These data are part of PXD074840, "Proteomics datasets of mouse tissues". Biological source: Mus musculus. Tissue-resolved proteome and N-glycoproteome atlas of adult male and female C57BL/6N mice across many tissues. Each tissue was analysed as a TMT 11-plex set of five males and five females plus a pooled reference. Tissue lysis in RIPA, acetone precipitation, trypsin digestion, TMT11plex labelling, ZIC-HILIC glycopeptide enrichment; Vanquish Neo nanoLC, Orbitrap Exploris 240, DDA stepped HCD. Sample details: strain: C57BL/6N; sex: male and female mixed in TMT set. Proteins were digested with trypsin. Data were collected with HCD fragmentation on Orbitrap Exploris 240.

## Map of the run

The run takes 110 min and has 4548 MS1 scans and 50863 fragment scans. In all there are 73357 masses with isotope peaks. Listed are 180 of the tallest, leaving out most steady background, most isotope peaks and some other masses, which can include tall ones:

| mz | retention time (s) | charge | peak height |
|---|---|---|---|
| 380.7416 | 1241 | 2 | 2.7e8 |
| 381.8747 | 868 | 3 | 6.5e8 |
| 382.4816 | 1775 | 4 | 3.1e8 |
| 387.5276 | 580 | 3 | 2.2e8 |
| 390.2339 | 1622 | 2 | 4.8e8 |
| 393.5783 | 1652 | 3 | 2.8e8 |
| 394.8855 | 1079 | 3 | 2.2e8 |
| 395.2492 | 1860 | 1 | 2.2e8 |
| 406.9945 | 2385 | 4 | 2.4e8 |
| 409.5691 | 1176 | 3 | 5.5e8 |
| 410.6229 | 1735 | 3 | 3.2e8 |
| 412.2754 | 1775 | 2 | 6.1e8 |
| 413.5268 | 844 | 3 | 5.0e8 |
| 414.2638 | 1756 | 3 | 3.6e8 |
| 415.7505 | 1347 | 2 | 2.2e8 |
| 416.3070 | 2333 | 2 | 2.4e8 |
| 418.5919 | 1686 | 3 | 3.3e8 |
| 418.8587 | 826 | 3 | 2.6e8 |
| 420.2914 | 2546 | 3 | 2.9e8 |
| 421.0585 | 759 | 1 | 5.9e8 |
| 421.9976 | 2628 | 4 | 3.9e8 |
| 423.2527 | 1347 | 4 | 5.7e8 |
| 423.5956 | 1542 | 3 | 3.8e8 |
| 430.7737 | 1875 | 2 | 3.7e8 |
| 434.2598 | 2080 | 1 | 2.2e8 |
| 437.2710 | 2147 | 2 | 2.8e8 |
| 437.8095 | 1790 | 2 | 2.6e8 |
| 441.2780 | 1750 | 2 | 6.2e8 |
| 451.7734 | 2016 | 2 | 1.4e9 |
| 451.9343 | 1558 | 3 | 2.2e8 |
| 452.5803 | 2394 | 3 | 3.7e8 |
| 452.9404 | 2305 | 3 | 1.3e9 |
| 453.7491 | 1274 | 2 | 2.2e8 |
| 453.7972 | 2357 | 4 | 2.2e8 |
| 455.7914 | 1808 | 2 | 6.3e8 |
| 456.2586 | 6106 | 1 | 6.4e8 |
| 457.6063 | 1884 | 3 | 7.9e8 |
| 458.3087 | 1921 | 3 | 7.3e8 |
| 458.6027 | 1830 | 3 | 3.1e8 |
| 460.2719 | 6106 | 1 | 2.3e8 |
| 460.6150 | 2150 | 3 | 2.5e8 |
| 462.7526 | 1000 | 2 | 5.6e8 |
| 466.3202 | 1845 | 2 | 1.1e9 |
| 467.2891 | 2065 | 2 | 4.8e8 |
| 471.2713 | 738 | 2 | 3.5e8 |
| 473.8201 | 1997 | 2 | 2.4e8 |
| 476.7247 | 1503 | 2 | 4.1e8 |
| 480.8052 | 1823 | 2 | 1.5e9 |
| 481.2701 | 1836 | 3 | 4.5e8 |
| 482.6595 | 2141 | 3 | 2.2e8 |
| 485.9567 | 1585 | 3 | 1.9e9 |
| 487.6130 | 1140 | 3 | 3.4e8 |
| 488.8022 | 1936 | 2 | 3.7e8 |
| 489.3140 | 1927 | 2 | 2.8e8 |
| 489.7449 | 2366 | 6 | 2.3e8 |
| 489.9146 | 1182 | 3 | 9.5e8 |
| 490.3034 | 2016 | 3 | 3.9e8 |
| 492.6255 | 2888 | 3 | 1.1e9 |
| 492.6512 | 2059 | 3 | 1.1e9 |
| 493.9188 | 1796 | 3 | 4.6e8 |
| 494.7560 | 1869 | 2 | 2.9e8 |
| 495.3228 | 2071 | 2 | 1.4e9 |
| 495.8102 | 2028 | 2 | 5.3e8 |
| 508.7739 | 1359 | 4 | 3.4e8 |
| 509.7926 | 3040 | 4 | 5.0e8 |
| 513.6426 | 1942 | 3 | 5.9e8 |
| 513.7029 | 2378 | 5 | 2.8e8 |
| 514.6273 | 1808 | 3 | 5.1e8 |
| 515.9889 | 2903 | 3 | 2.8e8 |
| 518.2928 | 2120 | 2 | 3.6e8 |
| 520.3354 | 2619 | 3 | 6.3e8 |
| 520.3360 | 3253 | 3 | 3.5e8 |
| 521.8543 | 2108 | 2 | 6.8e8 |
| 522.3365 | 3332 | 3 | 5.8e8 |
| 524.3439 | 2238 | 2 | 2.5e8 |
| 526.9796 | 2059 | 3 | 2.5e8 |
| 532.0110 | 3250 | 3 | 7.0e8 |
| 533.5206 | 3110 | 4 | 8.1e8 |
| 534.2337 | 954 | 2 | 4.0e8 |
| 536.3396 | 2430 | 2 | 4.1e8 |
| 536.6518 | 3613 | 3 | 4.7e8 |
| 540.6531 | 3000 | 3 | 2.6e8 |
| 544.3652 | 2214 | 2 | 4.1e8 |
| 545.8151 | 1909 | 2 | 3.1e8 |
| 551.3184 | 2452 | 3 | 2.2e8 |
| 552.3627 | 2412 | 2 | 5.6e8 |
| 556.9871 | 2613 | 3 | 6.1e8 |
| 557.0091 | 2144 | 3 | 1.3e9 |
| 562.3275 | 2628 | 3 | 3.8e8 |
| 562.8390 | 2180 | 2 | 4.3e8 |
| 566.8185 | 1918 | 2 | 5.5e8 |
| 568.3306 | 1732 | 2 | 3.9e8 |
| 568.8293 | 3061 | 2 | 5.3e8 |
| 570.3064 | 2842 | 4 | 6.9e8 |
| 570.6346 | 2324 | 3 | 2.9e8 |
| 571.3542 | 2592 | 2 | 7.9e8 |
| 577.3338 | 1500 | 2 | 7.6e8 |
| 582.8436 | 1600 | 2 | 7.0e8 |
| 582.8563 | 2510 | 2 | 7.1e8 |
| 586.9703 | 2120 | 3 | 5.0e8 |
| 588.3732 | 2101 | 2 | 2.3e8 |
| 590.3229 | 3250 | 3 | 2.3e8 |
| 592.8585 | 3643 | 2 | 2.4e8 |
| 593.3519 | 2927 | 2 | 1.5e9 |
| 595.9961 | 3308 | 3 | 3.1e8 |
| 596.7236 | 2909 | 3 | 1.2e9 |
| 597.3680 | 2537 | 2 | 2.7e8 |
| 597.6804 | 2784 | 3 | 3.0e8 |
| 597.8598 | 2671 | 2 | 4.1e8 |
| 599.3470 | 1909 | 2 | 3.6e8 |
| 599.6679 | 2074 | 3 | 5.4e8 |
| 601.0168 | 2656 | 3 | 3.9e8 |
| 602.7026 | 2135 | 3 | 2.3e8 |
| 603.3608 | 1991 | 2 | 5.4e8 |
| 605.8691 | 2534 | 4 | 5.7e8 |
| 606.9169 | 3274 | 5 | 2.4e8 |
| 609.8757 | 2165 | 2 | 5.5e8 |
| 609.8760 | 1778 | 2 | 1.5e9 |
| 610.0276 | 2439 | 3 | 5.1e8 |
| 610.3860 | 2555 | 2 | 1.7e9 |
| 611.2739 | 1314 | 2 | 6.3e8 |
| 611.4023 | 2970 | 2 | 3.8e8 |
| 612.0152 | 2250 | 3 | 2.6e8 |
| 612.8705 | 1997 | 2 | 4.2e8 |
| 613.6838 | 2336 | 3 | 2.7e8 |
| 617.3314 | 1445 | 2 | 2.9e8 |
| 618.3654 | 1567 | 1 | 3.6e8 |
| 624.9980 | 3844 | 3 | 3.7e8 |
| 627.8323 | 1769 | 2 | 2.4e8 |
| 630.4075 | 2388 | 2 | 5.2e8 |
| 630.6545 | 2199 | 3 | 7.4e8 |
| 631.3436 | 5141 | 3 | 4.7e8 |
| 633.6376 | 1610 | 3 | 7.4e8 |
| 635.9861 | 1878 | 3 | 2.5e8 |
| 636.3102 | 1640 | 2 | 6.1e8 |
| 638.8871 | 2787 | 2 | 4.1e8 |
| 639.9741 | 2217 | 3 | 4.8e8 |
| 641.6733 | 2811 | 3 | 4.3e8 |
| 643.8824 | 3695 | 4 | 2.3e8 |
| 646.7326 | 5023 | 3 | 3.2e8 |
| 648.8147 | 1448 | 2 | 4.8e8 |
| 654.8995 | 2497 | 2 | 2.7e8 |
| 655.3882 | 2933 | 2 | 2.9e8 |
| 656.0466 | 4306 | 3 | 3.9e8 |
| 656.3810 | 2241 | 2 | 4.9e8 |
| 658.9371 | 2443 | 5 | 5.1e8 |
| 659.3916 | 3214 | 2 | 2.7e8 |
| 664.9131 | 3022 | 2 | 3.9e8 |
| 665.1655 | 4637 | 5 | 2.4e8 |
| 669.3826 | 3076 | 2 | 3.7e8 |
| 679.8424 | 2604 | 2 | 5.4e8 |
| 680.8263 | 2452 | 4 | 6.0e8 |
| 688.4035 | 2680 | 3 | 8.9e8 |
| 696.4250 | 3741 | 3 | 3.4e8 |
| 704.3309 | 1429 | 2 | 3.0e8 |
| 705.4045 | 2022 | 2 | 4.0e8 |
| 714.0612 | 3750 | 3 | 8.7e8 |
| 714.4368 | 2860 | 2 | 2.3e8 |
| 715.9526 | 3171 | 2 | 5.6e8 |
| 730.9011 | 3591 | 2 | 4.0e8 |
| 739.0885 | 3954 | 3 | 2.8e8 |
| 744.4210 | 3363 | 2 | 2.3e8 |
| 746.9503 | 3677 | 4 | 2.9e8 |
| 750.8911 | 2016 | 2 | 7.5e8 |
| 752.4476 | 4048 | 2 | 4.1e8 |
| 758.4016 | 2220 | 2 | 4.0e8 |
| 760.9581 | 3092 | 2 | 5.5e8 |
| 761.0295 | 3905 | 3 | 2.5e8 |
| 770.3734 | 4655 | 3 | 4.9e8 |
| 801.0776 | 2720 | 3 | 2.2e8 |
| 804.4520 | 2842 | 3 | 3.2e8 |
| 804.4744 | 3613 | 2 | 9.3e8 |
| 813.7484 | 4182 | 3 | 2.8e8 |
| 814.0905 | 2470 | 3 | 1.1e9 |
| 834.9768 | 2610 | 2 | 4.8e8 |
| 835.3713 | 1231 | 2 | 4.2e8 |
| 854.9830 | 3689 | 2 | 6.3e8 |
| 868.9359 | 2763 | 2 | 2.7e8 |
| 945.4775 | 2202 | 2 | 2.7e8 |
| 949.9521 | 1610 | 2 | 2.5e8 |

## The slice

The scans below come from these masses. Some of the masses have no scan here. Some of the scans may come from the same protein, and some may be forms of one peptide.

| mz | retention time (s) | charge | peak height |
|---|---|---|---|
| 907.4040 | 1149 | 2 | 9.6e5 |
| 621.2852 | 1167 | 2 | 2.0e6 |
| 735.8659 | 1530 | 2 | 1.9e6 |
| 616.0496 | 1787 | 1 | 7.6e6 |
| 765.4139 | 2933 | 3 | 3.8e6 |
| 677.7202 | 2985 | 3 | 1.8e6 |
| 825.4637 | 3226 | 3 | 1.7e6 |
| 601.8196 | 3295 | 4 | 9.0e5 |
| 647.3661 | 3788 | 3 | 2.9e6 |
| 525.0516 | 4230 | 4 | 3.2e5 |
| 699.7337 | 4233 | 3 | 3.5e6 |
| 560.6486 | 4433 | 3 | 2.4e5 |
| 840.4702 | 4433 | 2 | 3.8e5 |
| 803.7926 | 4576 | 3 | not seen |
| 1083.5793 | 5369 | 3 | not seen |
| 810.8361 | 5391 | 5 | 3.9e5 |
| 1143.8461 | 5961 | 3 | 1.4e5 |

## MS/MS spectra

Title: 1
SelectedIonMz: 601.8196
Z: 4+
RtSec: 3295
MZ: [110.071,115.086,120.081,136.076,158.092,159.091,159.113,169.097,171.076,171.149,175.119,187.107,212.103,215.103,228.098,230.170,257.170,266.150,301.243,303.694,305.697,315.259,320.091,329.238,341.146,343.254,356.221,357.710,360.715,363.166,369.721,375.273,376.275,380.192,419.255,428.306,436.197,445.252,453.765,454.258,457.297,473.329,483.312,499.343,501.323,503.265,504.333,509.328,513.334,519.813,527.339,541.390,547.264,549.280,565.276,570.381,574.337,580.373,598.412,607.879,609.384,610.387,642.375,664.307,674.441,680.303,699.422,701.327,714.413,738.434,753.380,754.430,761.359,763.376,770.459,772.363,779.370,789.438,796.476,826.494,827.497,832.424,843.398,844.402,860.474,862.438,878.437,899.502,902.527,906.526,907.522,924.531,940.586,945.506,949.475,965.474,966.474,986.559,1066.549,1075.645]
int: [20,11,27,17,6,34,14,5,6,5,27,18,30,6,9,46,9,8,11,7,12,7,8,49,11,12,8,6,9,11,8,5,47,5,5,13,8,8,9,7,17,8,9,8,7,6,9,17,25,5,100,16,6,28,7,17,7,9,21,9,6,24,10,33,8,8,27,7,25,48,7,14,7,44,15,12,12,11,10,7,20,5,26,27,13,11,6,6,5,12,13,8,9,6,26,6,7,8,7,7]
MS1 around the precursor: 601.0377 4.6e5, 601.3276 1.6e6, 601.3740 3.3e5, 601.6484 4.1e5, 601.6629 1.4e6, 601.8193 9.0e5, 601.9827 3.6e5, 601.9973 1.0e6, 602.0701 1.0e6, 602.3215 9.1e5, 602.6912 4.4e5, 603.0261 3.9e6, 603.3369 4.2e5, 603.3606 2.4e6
Peptide call: (tmt)-INLEAEPQDVNYFEHK(tmt)
Posterior probability: 99%
Other possibilities: none in contention
From: PDZ and LIM domain protein 3 (Pdlim3, A0A1B0GSX6)
Fragment annotation: [(376.275, "y1"), (230.170, "tag ion"), (120.081, "immonium F"), (699.422, "b4"), (513.334, "y2"), (110.071, "immonium H"), (570.381, "b3"), (457.297, "b2"), (136.076, "immonium Y"), (770.459, "b5"), (343.254, "b1"), (341.146, "int(PQD)"), (789.438, "y4"), (642.375, "y3"), (257.170, "y2^2"), (753.380, "y10^2"), (1066.549, "y6"), (315.259, "a1"), (965.474, "y14-H2O^2"), (899.502, "b6")]

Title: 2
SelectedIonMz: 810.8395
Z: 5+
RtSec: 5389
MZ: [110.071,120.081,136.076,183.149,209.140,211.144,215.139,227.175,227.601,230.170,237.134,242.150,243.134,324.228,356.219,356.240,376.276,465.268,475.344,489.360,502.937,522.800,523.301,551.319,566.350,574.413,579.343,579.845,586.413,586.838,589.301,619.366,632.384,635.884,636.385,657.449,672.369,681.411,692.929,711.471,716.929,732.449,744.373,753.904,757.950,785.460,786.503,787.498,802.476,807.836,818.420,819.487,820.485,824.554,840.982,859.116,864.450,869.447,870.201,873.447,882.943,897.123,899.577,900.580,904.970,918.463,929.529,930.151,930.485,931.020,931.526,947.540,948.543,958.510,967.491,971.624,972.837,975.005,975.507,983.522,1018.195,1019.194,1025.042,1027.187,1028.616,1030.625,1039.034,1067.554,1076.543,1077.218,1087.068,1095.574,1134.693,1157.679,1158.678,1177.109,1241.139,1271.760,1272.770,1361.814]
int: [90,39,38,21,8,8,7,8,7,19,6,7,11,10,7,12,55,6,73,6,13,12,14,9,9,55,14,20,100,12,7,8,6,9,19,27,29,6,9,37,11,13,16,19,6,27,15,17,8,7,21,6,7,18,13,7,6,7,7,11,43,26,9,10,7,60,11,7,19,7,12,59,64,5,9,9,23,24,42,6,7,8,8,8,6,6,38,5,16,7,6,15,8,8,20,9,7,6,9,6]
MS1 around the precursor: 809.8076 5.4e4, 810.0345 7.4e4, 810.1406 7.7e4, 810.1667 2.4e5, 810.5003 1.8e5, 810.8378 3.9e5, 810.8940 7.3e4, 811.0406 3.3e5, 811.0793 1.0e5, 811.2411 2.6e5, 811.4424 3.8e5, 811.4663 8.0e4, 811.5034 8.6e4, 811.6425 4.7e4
Peptide call: (tmt)-AAQEDK(tmt)AGNYEEALQLYQHAVQYFLHVVK(tmt)
Posterior probability: 99%
Other possibilities: none in contention
From: Vacuolar protein sorting-associated protein 4B (Vps4b, P46467)
Fragment annotation: [(110.071, "immonium H"), (475.344, "y2"), (918.463, "b13^2"), (574.413, "y3"), (376.276, "y1"), (882.943, "b12^2"), (975.507, "b14^2 M+1"), (120.081, "immonium F"), (136.076, "immonium Y"), (1039.034, "b15^2"), (711.471, "y4"), (672.369, "b9^2"), (785.460, "y11^2"), (897.123, "b20^3"), (975.005, "b14^2"), (972.837, "b22^3"), (818.420, "b11^2"), (230.170, "tag ion"), (753.904, "b10^2"), (930.485, "b21^3 M+1"), (824.554, "y5"), (744.373, "b5"), (1095.574, "b16^2"), (840.982, "y12-NH3^2"), (586.838, "b7^2"), (356.240, "y4^2"), (931.526, "y13^2 M+1"), (716.929, "y10^2"), (873.447, "b19^3"), (971.624, "y6"), (551.319, "b6^2"), (1177.109, "b17^2"), (1027.187, "b23^3"), (1134.693, "y7"), (209.140, "int(HV-CO)"), (930.151, "b21^3"), (931.020, "y13^2"), (242.150, "int(LQ)"), (1241.139, "b18^2"), (1087.068, "b16-NH3^2"), (681.411, "y9^2"), (237.134, "int(HV)"), (1361.814, "y9")]

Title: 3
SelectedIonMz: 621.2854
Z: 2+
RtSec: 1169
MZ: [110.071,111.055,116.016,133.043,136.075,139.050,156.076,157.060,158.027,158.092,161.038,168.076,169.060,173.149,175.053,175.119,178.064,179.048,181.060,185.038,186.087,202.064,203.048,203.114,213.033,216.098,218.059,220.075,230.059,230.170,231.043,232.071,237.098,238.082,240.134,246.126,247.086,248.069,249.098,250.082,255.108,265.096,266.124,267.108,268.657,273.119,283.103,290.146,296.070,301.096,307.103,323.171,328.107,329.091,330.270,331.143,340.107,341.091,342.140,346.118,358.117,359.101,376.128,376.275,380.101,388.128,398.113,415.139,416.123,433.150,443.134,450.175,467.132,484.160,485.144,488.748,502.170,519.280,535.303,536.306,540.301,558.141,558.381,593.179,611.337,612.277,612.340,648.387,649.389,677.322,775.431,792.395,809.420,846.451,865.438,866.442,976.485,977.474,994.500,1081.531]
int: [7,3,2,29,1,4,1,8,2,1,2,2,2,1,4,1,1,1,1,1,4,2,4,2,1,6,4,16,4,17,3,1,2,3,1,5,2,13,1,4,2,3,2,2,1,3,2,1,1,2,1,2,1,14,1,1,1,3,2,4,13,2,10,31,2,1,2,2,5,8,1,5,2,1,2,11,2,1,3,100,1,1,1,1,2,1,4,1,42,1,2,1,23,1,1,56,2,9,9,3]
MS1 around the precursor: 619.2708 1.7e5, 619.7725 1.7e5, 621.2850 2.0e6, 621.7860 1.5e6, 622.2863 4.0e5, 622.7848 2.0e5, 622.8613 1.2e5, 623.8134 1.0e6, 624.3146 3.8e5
Peptide call: C(cam)SQGC(cam)IC(cam)K(tmt)
Posterior probability: 99%
Other possibilities: none in contention
From: Metallothionein-2 (Mt2, P02798)
Fragment annotation: [(536.306, "y2"), (866.442, "y5"), (649.389, "y3"), (376.275, "y1"), (133.043, "a1"), (809.420, "y4"), (230.170, "tag ion"), (220.075, "a2"), (248.069, "b2"), (358.117, "b3-H2O"), (376.128, "b3"), (977.474, "y6-NH3"), (994.500, "y6"), (433.150, "b4"), (216.098, "int(SQ)"), (416.123, "b4-NH3"), (346.118, "int(QGC(cam))"), (218.059, "int(GC(cam))"), (230.059, "b2-H2O"), (186.087, "int(QG)"), (273.119, "int(SQG)"), (1081.531, "y7"), (255.108, "int(SQG-H2O)"), (415.139, "b4-H2O"), (359.101, "b3-NH3"), (331.143, "int(GC(cam)I)"), (158.092, "int(QG-CO)"), (593.179, "b5"), (519.280, "y2-NH3"), (612.277, "p-H2O^2"), (792.395, "y4-NH3")]

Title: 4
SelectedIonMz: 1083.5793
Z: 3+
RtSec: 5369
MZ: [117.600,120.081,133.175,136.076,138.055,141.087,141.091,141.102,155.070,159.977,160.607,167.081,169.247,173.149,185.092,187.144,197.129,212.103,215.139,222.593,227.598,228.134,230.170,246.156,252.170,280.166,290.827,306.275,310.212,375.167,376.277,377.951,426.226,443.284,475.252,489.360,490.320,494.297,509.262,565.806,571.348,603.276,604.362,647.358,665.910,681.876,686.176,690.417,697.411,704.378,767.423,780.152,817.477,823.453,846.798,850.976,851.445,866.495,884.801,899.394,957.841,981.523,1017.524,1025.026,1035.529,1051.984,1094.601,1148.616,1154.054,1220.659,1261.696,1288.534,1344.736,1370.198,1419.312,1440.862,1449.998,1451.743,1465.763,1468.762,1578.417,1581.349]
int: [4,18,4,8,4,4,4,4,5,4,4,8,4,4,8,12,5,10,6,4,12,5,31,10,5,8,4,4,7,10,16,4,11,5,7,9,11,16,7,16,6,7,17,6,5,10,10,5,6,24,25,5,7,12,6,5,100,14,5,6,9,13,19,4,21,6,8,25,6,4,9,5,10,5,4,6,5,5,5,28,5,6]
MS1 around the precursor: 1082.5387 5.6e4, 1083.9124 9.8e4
Peptide call: (tmt)-SQTTGFPSLITIFSAPNYLDVYNNK(tmt)
Posterior probability: 99%
Other possibilities: none in contention
From: Protein phosphatase 3 catalytic subunit alpha (Ppp3ca, P63328) (or a close relative)
Fragment annotation: [(851.445, "b6"), (230.170, "tag ion"), (1468.762, "y10"), (767.423, "y4"), (1148.616, "b9"), (704.378, "b5"), (1035.529, "b8"), (1017.524, "b8-H2O"), (120.081, "immonium F"), (604.362, "y3"), (376.277, "y1"), (866.495, "y5"), (981.523, "y6"), (823.453, "a6"), (187.144, "int(IT-CO)"), (490.320, "y2"), (375.167, "int(PNY)"), (212.103, "int(PN)"), (1344.736, "b11-H2O"), (1261.696, "b10"), (167.081, "int(PS-H2O)"), (1094.601, "y7"), (136.076, "immonium Y"), (185.092, "int(PS)"), (603.276, "int(PNYLD)"), (647.358, "b4"), (215.139, "int(IT)"), (1451.743, "y10-NH3"), (197.129, "int(IT-H2O)")]

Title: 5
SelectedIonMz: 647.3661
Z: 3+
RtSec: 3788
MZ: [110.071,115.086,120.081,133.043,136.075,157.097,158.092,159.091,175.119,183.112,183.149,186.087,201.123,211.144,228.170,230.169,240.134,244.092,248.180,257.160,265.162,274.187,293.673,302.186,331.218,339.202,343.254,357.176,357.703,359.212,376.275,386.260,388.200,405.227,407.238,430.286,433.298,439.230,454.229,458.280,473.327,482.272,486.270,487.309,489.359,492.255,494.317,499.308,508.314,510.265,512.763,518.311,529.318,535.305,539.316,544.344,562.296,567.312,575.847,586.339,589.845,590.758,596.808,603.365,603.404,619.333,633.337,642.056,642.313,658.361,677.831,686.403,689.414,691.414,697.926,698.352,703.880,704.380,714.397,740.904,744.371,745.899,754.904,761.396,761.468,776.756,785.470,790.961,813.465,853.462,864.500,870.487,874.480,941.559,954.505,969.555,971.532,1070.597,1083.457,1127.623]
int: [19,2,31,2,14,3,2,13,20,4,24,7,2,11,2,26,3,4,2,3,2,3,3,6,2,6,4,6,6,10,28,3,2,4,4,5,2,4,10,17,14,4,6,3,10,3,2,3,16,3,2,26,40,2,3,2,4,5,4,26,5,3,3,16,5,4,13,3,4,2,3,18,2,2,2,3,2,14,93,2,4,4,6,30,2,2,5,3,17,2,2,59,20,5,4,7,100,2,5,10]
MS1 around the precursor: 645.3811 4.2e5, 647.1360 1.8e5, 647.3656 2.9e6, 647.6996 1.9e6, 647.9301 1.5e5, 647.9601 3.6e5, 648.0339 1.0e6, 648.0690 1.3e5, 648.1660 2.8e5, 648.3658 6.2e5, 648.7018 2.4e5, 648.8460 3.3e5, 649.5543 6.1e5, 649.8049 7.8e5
Peptide call: (tmt)-EVAGQVGVPLQDLMVR
Posterior probability: 99%
Other possibilities: none in contention
From: Aspartyl aminopeptidase (Dnpep, Q9Z2W0)
Fragment annotation: [(971.532, "y8"), (714.397, "b5"), (870.487, "b7"), (529.318, "b3"), (761.396, "y6"), (230.169, "tag ion"), (586.339, "b4"), (518.311, "y4"), (183.149, "int(PL-CO)"), (874.480, "y7"), (175.119, "y1"), (686.403, "a5"), (458.280, "b2"), (813.465, "b6"), (633.337, "y5"), (211.144, "int(PL)"), (454.229, "int(PLQD)"), (359.212, "b1"), (1127.623, "y10"), (969.555, "b8"), (186.087, "int(GQ)"), (486.270, "y8^2"), (339.202, "int(PLQ)"), (357.176, "int(LQD)"), (941.559, "a8"), (430.286, "a2"), (567.312, "int(PLQDL)"), (785.470, "a6"), (744.371, "y6-NH3"), (405.227, "y3"), (244.092, "int(QD)"), (954.505, "y8-NH3"), (274.187, "y2"), (257.160, "y2-NH3"), (157.097, "int(VG)"), (698.352, "int(PLQDLM)"), (158.092, "y1-NH3"), (1070.597, "y9"), (853.462, "b7-NH3"), (331.218, "a1"), (388.200, "y3-NH3")]

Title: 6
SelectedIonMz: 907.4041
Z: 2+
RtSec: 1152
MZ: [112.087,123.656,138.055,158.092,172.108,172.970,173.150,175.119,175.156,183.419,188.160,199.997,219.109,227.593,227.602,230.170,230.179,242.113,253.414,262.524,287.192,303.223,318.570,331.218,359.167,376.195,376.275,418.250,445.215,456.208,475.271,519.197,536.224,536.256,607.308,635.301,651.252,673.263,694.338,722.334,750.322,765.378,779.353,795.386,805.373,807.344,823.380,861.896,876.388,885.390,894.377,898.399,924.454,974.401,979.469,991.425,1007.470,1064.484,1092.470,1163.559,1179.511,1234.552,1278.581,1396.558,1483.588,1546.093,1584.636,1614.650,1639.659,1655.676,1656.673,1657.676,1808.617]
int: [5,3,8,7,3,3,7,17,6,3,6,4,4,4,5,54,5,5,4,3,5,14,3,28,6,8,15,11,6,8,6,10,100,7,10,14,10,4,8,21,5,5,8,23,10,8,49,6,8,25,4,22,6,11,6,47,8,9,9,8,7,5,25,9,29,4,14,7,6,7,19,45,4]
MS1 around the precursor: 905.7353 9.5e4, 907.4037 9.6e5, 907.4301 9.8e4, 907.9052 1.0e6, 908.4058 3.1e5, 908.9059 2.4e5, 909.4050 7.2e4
Peptide call: (tmt)-TSGC(cam)STPSGVDC(cam)GSGR
Posterior probability: 99%
Other possibilities: none in contention
From: PDZ and LIM domain protein 3 (Pdlim3, A0A1B0GSX6)
Fragment annotation: [(536.224, "y5"), (230.170, "tag ion"), (823.380, "b6"), (991.425, "y10"), (1483.588, "y15"), (331.218, "b1"), (1278.581, "b11"), (795.386, "a6"), (898.399, "p-H2O^2"), (722.334, "b5"), (175.119, "y1"), (303.223, "a1"), (635.301, "b4"), (418.250, "b2"), (974.401, "y10-NH3"), (607.308, "a4"), (651.252, "y6"), (519.197, "y5-NH3"), (805.373, "b6-H2O"), (1092.470, "y11"), (1396.558, "y14"), (1064.484, "b9"), (456.208, "int(PSGVD)"), (1007.470, "b8"), (1163.559, "b10"), (694.338, "a5"), (807.344, "y8"), (376.195, "y4"), (158.092, "y1-NH3"), (1179.511, "y12"), (979.469, "a8"), (475.271, "b3"), (359.167, "y4-NH3"), (112.087, "immonium R-NH3"), (750.322, "y7"), (242.113, "int(PSG)"), (894.377, "y9")]

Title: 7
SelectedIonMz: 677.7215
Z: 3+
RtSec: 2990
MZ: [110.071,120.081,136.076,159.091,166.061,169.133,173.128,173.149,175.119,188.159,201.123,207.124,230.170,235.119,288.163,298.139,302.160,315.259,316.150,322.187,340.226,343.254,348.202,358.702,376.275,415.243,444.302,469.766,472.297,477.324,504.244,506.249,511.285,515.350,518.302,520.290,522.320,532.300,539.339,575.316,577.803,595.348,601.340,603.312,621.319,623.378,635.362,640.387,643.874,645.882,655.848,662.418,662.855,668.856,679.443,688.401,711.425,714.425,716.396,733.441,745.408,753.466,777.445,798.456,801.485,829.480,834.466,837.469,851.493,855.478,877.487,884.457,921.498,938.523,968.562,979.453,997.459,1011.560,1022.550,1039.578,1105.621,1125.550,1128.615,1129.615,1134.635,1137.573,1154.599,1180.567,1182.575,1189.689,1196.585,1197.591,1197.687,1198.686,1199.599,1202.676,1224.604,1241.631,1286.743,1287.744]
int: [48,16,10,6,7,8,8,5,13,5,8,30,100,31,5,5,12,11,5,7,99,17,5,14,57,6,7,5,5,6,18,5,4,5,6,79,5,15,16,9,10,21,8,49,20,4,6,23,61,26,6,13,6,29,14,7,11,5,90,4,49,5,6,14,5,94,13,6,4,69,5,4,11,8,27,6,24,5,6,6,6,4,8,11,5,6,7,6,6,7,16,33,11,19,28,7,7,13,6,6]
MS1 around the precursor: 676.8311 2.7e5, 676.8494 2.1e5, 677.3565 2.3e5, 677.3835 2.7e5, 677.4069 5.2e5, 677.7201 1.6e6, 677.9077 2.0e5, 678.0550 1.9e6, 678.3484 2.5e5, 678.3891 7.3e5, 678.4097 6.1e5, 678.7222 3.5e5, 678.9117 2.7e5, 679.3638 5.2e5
Peptide call: (tmt)-NC(cam)VILPHIGSATYK(tmt)
Posterior probability: 99%
Other possibilities: none in contention
From: Glyoxylate reductase/hydroxypyruvate reductase (Grhpr, Q91Z53)
Fragment annotation: [(230.170, "tag ion"), (829.480, "b5"), (716.396, "b4"), (855.478, "y6"), (376.275, "y1"), (603.312, "b3"), (110.071, "immonium H"), (968.562, "y7"), (640.387, "y3"), (504.244, "b2"), (539.339, "y2"), (532.300, "b7^2"), (798.456, "y5"), (711.425, "y4"), (136.076, "immonium Y"), (575.316, "a3"), (1202.676, "y9"), (688.401, "a4"), (1105.621, "y8"), (837.469, "y6-H2O"), (348.202, "int(LPH)"), (801.485, "a5")]

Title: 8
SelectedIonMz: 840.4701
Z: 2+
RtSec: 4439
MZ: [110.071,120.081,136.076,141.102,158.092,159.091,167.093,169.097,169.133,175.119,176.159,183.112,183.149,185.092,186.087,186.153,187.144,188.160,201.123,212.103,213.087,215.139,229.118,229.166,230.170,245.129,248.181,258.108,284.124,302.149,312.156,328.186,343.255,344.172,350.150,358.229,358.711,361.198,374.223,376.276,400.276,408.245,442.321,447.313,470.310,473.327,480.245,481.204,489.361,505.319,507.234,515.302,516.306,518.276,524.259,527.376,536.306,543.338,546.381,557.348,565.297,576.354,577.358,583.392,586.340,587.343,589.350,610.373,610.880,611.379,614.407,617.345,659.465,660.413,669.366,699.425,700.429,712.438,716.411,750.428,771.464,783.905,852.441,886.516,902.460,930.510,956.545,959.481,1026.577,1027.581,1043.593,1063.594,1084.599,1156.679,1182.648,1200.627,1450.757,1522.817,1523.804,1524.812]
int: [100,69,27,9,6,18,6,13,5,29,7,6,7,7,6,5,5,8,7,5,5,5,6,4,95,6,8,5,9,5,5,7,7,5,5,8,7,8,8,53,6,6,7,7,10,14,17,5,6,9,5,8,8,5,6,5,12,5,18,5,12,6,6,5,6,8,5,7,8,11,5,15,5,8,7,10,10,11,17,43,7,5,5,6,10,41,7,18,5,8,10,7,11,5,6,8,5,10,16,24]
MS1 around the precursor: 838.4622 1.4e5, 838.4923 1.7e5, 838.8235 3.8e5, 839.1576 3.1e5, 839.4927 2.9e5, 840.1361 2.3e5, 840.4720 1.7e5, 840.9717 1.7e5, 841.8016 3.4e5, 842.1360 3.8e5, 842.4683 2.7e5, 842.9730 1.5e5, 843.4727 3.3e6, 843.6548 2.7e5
Peptide call: (tmt)-GSGSVVVDLLYWR
Posterior probability: 99%
Other possibilities: none in contention
From: a variant or close relative of Reticulon-4 (Rtn4, Q99P72)
Fragment annotation: [(230.170, "tag ion"), (750.428, "y5"), (930.510, "b8"), (175.119, "y1"), (136.076, "immonium Y"), (159.091, "immonium W"), (716.411, "b6"), (617.345, "b5"), (1043.593, "b9"), (374.223, "b2"), (361.198, "y2"), (328.186, "int(VDL)"), (1063.594, "y8"), (524.259, "y3"), (158.092, "y1-NH3"), (518.276, "b4"), (507.234, "y3-NH3"), (1156.679, "b10"), (589.350, "a5"), (344.172, "y2-NH3")]

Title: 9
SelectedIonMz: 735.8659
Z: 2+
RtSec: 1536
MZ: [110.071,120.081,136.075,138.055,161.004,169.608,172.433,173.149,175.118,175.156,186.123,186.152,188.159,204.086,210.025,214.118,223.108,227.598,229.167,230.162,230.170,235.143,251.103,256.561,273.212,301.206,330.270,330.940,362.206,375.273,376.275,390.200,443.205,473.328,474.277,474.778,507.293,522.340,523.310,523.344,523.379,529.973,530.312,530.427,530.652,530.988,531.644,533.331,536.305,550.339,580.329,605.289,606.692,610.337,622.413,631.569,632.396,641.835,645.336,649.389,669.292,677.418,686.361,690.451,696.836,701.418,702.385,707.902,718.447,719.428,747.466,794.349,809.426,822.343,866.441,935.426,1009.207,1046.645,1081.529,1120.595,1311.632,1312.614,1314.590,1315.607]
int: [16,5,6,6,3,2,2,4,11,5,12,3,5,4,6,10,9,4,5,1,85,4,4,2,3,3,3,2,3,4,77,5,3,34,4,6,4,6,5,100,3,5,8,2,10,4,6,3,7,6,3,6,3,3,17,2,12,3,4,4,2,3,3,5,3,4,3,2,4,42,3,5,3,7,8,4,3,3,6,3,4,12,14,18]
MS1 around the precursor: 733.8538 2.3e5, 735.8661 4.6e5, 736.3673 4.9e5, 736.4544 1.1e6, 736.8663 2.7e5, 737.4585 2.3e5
Compared with scan 3, this peptide measures about 229.16 Da heavier. Recurring here: scan 3's y1, y2, y3, y4, y5 and y7. Moved by the same mass: that scan's b3 to 605.289, b5 to 822.343.
Peptide call: (tmt)-C(cam)SQGC(cam)IC(cam)K(tmt)
Posterior probability: 99%
Other possibilities: none in contention
From: Metallothionein-2 (Mt2, P02798)
Fragment annotation: [(230.170, "tag ion"), (376.275, "y1"), (866.441, "y5"), (536.305, "y2"), (822.343, "b5"), (1081.529, "y7"), (605.289, "b3"), (390.200, "b1"), (794.349, "a5"), (649.389, "y3"), (935.426, "b6"), (809.426, "y4"), (362.206, "a1")]

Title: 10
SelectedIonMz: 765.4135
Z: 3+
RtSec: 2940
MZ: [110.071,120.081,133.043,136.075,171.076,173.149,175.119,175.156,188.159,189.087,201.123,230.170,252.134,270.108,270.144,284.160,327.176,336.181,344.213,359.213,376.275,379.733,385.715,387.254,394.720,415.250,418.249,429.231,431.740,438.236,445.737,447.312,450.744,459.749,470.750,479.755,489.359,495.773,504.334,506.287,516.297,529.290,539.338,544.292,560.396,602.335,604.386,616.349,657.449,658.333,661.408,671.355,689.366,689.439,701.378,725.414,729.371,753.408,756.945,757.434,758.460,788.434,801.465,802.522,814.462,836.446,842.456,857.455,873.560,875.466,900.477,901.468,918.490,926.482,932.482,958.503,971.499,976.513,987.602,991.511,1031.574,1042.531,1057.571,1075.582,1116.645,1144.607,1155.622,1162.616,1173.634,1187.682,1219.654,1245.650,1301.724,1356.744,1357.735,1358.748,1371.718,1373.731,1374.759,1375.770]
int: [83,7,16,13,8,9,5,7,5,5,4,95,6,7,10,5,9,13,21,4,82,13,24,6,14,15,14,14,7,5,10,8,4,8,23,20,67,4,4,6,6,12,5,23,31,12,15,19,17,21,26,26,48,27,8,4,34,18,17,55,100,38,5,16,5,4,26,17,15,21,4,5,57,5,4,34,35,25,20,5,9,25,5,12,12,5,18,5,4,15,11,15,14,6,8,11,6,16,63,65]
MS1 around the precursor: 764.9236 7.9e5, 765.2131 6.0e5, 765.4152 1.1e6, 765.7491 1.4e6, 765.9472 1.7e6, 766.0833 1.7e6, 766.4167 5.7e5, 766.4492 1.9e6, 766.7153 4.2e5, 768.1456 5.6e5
Peptide call: (tmt)-STPSSVSTVSTIC(cam)PGDLK(tmt)
Posterior probability: 99%
Other possibilities: none in contention
From: PDZ and LIM domain protein 3 (Pdlim3, A0A1B0GSX6)
Fragment annotation: [(758.460, "y5"), (230.170, "tag ion"), (376.275, "y1"), (489.359, "y2"), (918.490, "y6"), (689.366, "b5"), (788.434, "b6"), (958.503, "b8-H2O"), (671.355, "b5-H2O"), (661.408, "y4"), (976.513, "b8"), (875.466, "b7"), (857.455, "b7-H2O"), (133.043, "immonium C(cam)"), (1245.650, "b11-H2O"), (604.386, "y3"), (418.249, "b2"), (379.733, "y5^2"), (602.335, "b4"), (1075.582, "b9"), (1219.654, "y9"), (1031.574, "y7"), (701.378, "y11-H2O^2"), (459.749, "y6^2"), (270.108, "int(PGD)"), (901.468, "y6-NH3"), (1144.607, "b10-H2O"), (1057.571, "b9-H2O"), (1162.616, "b10"), (900.477, "y6-H2O"), (450.744, "y6-H2O^2")]
Likely also present: (tmt)-NAENAIEALK(tmt)/2 at m/z 765.95, with b2 415.250, b3 544.292, y3 560.396, b4 658.333, y4 689.439, b5 729.371, y5 802.522, b6 842.456, y6 873.560, b7 971.499, y7 987.602, b8 1042.531, y8 1116.645, b9 1155.622, y9 1187.682

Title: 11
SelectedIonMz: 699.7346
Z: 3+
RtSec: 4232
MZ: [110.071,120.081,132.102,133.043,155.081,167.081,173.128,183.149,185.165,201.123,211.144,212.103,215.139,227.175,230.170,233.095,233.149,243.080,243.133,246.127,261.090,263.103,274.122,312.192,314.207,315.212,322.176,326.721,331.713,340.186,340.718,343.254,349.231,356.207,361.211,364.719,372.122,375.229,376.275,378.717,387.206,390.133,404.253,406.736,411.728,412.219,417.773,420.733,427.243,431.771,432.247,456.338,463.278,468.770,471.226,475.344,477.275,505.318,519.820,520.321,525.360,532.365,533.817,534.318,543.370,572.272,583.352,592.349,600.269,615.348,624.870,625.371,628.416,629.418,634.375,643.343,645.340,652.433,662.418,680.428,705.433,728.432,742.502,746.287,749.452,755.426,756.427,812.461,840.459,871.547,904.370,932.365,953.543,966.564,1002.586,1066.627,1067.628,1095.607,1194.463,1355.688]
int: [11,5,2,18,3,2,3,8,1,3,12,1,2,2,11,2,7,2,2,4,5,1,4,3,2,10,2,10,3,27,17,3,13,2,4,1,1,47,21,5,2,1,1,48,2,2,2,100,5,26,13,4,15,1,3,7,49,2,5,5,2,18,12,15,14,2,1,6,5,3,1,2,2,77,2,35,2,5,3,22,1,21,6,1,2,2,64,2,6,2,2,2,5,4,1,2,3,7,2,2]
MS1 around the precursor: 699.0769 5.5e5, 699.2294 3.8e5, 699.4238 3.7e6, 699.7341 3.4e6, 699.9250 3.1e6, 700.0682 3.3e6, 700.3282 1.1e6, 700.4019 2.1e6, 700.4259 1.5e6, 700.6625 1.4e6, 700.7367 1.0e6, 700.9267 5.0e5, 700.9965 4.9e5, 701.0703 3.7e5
Peptide call: (tmt)-MAPNIPLEMELPGVK(tmt)
Posterior probability: 99%
Other possibilities: none in contention
From: PDZ and LIM domain protein 3 (Pdlim3, A0A1B0GSX6)
Fragment annotation: [(629.418, "y4"), (756.427, "b5"), (643.343, "b4"), (340.186, "int(PLE)"), (728.432, "a5"), (376.275, "y1"), (532.365, "y3"), (432.247, "b2"), (230.170, "tag ion"), (315.212, "y4^2"), (475.344, "y2"), (1095.607, "b8"), (742.502, "y5"), (600.269, "int(PLEME)"), (966.564, "b7"), (361.211, "b1"), (471.226, "int(PLEM)"), (615.348, "a4"), (871.547, "y6"), (1355.688, "b10"), (322.176, "int(PLE-H2O)"), (390.133, "int(EME)"), (404.253, "a2"), (372.122, "int(EME-H2O)"), (1002.586, "y7")]

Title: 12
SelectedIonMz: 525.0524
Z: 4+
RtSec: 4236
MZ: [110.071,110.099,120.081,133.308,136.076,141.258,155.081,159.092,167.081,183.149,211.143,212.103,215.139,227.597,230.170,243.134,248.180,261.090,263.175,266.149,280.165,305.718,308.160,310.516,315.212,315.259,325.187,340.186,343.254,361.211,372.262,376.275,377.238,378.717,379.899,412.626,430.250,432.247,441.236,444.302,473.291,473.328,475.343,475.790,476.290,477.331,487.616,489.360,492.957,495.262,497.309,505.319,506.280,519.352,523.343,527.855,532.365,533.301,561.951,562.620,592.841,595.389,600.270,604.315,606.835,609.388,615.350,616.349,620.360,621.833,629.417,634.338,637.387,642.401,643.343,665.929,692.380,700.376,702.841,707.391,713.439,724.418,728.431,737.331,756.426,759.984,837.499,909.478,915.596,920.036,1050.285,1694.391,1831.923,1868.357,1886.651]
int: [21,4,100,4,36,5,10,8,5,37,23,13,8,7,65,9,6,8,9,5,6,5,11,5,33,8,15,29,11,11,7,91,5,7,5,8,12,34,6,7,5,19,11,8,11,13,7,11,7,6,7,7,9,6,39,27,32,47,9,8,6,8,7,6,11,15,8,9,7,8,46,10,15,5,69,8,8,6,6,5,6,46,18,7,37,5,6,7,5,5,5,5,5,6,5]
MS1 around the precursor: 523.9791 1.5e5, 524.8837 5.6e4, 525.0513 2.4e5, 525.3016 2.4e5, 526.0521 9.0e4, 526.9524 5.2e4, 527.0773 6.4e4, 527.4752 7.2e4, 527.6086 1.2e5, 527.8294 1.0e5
Same neutral mass as scan 11, in a different charge state and at about the same time. Recurring here: scan 11's b2, b4, b5, y1, y2, y3, y4 and y4^2.
Peptide call: (tmt)-MAPNIPLEMELPGVK(tmt)
Posterior probability: 99%
Other possibilities: none in contention
From: PDZ and LIM domain protein 3 (Pdlim3, A0A1B0GSX6)
Fragment annotation: [(376.275, "y1"), (643.343, "b4"), (230.170, "tag ion"), (629.417, "y4"), (756.426, "b5"), (432.247, "b2"), (315.212, "y4^2"), (532.365, "y3"), (340.186, "int(PLE)"), (728.431, "a5"), (325.187, "int(PNI)"), (475.343, "y2"), (361.211, "b1"), (615.350, "a4"), (600.270, "int(PLEME)")]

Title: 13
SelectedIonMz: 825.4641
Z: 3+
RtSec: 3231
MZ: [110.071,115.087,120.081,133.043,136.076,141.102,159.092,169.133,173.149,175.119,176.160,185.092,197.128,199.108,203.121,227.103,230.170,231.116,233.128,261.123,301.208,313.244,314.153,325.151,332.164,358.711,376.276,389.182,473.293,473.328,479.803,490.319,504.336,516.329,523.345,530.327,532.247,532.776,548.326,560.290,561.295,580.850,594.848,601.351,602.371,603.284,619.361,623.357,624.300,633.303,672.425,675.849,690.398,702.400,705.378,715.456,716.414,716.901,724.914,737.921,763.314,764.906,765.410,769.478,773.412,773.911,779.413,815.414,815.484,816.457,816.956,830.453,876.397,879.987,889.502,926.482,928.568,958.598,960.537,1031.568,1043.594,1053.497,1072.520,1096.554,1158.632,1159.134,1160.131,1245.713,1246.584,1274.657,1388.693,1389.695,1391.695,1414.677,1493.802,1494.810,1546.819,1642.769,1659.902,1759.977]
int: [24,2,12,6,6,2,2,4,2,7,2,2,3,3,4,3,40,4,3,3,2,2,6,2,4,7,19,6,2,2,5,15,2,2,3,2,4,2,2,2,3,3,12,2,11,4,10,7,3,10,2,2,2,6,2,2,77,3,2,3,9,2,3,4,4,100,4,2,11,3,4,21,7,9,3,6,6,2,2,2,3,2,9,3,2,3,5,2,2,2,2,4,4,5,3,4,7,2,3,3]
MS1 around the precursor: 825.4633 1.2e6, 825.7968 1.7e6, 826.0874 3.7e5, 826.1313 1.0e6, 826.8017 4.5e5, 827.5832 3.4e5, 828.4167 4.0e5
Peptide call: (tmt)-ELK(tmt)ETEGWDIVPENK(tmt)
Posterior probability: 99%
Other possibilities: none in contention
From: Aspartyl aminopeptidase (Dnpep, Q9Z2W0)
Fragment annotation: [(773.911, "b9^2"), (716.414, "y4"), (230.170, "tag ion"), (830.453, "b10^2"), (376.276, "y1"), (490.319, "y2"), (594.848, "b6^2"), (815.484, "y5"), (619.361, "y3"), (879.987, "b11^2"), (358.711, "y4^2"), (1546.819, "b9"), (623.357, "b7^2"), (928.568, "y6"), (479.803, "b4^2"), (169.133, "int(VP-CO)"), (1659.902, "b10"), (197.128, "int(VP)"), (199.108, "int(PE-CO)"), (1043.594, "y7"), (765.410, "b9-H2O^2 M+1"), (227.103, "int(PE)"), (764.906, "b9-H2O^2"), (530.327, "b5^2"), (159.092, "immonium W"), (1245.713, "b7"), (958.598, "b4"), (601.351, "y3-H2O"), (473.293, "y2-NH3")]

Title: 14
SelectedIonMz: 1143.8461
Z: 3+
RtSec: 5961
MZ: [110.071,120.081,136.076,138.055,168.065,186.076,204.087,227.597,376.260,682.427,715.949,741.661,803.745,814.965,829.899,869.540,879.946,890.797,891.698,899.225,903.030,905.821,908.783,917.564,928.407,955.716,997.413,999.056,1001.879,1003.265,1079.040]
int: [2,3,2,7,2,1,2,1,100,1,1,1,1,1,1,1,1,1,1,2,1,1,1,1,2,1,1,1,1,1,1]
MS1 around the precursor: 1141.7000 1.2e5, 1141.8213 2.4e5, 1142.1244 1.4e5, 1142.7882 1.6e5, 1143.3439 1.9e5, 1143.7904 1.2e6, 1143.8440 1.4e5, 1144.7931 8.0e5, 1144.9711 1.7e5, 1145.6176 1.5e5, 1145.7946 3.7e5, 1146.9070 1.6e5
Peptide call: no reliable match

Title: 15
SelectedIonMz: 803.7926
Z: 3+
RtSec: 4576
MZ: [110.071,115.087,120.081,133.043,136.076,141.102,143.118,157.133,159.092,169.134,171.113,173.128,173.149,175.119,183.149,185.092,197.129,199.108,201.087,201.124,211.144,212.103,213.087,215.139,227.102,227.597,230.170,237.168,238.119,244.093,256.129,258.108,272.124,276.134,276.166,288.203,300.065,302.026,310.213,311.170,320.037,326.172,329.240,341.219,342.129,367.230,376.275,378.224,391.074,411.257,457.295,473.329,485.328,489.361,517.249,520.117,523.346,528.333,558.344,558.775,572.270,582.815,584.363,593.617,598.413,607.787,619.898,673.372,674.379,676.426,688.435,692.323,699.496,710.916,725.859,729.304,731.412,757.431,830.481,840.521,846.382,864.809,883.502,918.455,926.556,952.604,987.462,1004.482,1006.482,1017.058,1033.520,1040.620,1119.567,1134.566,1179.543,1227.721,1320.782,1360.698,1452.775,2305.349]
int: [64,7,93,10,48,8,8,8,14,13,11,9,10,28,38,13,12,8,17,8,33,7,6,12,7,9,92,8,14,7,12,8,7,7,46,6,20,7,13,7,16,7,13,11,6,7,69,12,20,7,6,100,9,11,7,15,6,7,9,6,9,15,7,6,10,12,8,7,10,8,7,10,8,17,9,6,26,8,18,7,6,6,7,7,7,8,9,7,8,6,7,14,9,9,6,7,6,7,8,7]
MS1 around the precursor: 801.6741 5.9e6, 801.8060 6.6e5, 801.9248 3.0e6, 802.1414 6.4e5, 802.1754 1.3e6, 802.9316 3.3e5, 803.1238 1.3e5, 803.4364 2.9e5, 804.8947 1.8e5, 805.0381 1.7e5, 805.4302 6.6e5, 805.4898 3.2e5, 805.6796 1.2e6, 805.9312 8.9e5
Peptide call: unassigned

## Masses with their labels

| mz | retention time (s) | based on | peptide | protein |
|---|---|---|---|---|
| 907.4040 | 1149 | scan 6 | (tmt)-TSGC(cam)STPSGVDC(cam)GSGR | Pdlim3 |
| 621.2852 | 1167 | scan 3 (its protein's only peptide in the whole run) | C(cam)SQGC(cam)IC(cam)K(tmt) | Mt2 (rests on one peptide) |
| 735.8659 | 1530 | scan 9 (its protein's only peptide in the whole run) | (tmt)-C(cam)SQGC(cam)IC(cam)K(tmt) | Mt2 (rests on one peptide) |
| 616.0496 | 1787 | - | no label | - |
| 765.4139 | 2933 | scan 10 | (tmt)-STPSSVSTVSTIC(cam)PGDLK(tmt) | Pdlim3 |
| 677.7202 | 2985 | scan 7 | (tmt)-NC(cam)VILPHIGSATYK(tmt) | Grhpr |
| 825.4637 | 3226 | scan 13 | (tmt)-ELK(tmt)ETEGWDIVPENK(tmt) | Dnpep |
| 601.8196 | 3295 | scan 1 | (tmt)-INLEAEPQDVNYFEHK(tmt) | Pdlim3 |
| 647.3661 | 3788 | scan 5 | (tmt)-EVAGQVGVPLQDLMVR | Dnpep |
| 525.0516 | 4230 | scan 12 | (tmt)-MAPNIPLEMELPGVK(tmt) | Pdlim3 |
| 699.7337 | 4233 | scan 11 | (tmt)-MAPNIPLEMELPGVK(tmt) | Pdlim3 |
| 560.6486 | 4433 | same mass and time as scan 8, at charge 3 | (tmt)-GSGSVVVDLLYWR | a variant or close relative of Rtn4 |
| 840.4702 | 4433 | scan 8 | (tmt)-GSGSVVVDLLYWR | a variant or close relative of Rtn4 |
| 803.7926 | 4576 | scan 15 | no label | - |
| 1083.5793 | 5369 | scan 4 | (tmt)-SQTTGFPSLITIFSAPNYLDVYNNK(tmt) | Ppp3ca (or a close relative) |
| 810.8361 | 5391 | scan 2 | (tmt)-AAQEDK(tmt)AGNYEEALQLYQHAVQYFLHVVK(tmt) | Vps4b |
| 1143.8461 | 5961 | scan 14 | no label | - |

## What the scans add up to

- Scans 1, 6, 10, 11 and 12: 4 peptides of PDZ and LIM domain protein 3 (Pdlim3, A0A1B0GSX6). These scans cover residues 103-118, 132-165 and 170-184 of its 364 residues.
- Scans 5 and 13: 2 peptides of Aspartyl aminopeptidase (Dnpep, Q9Z2W0). These scans cover residues 47-61 and 391-406 of its 473 residues.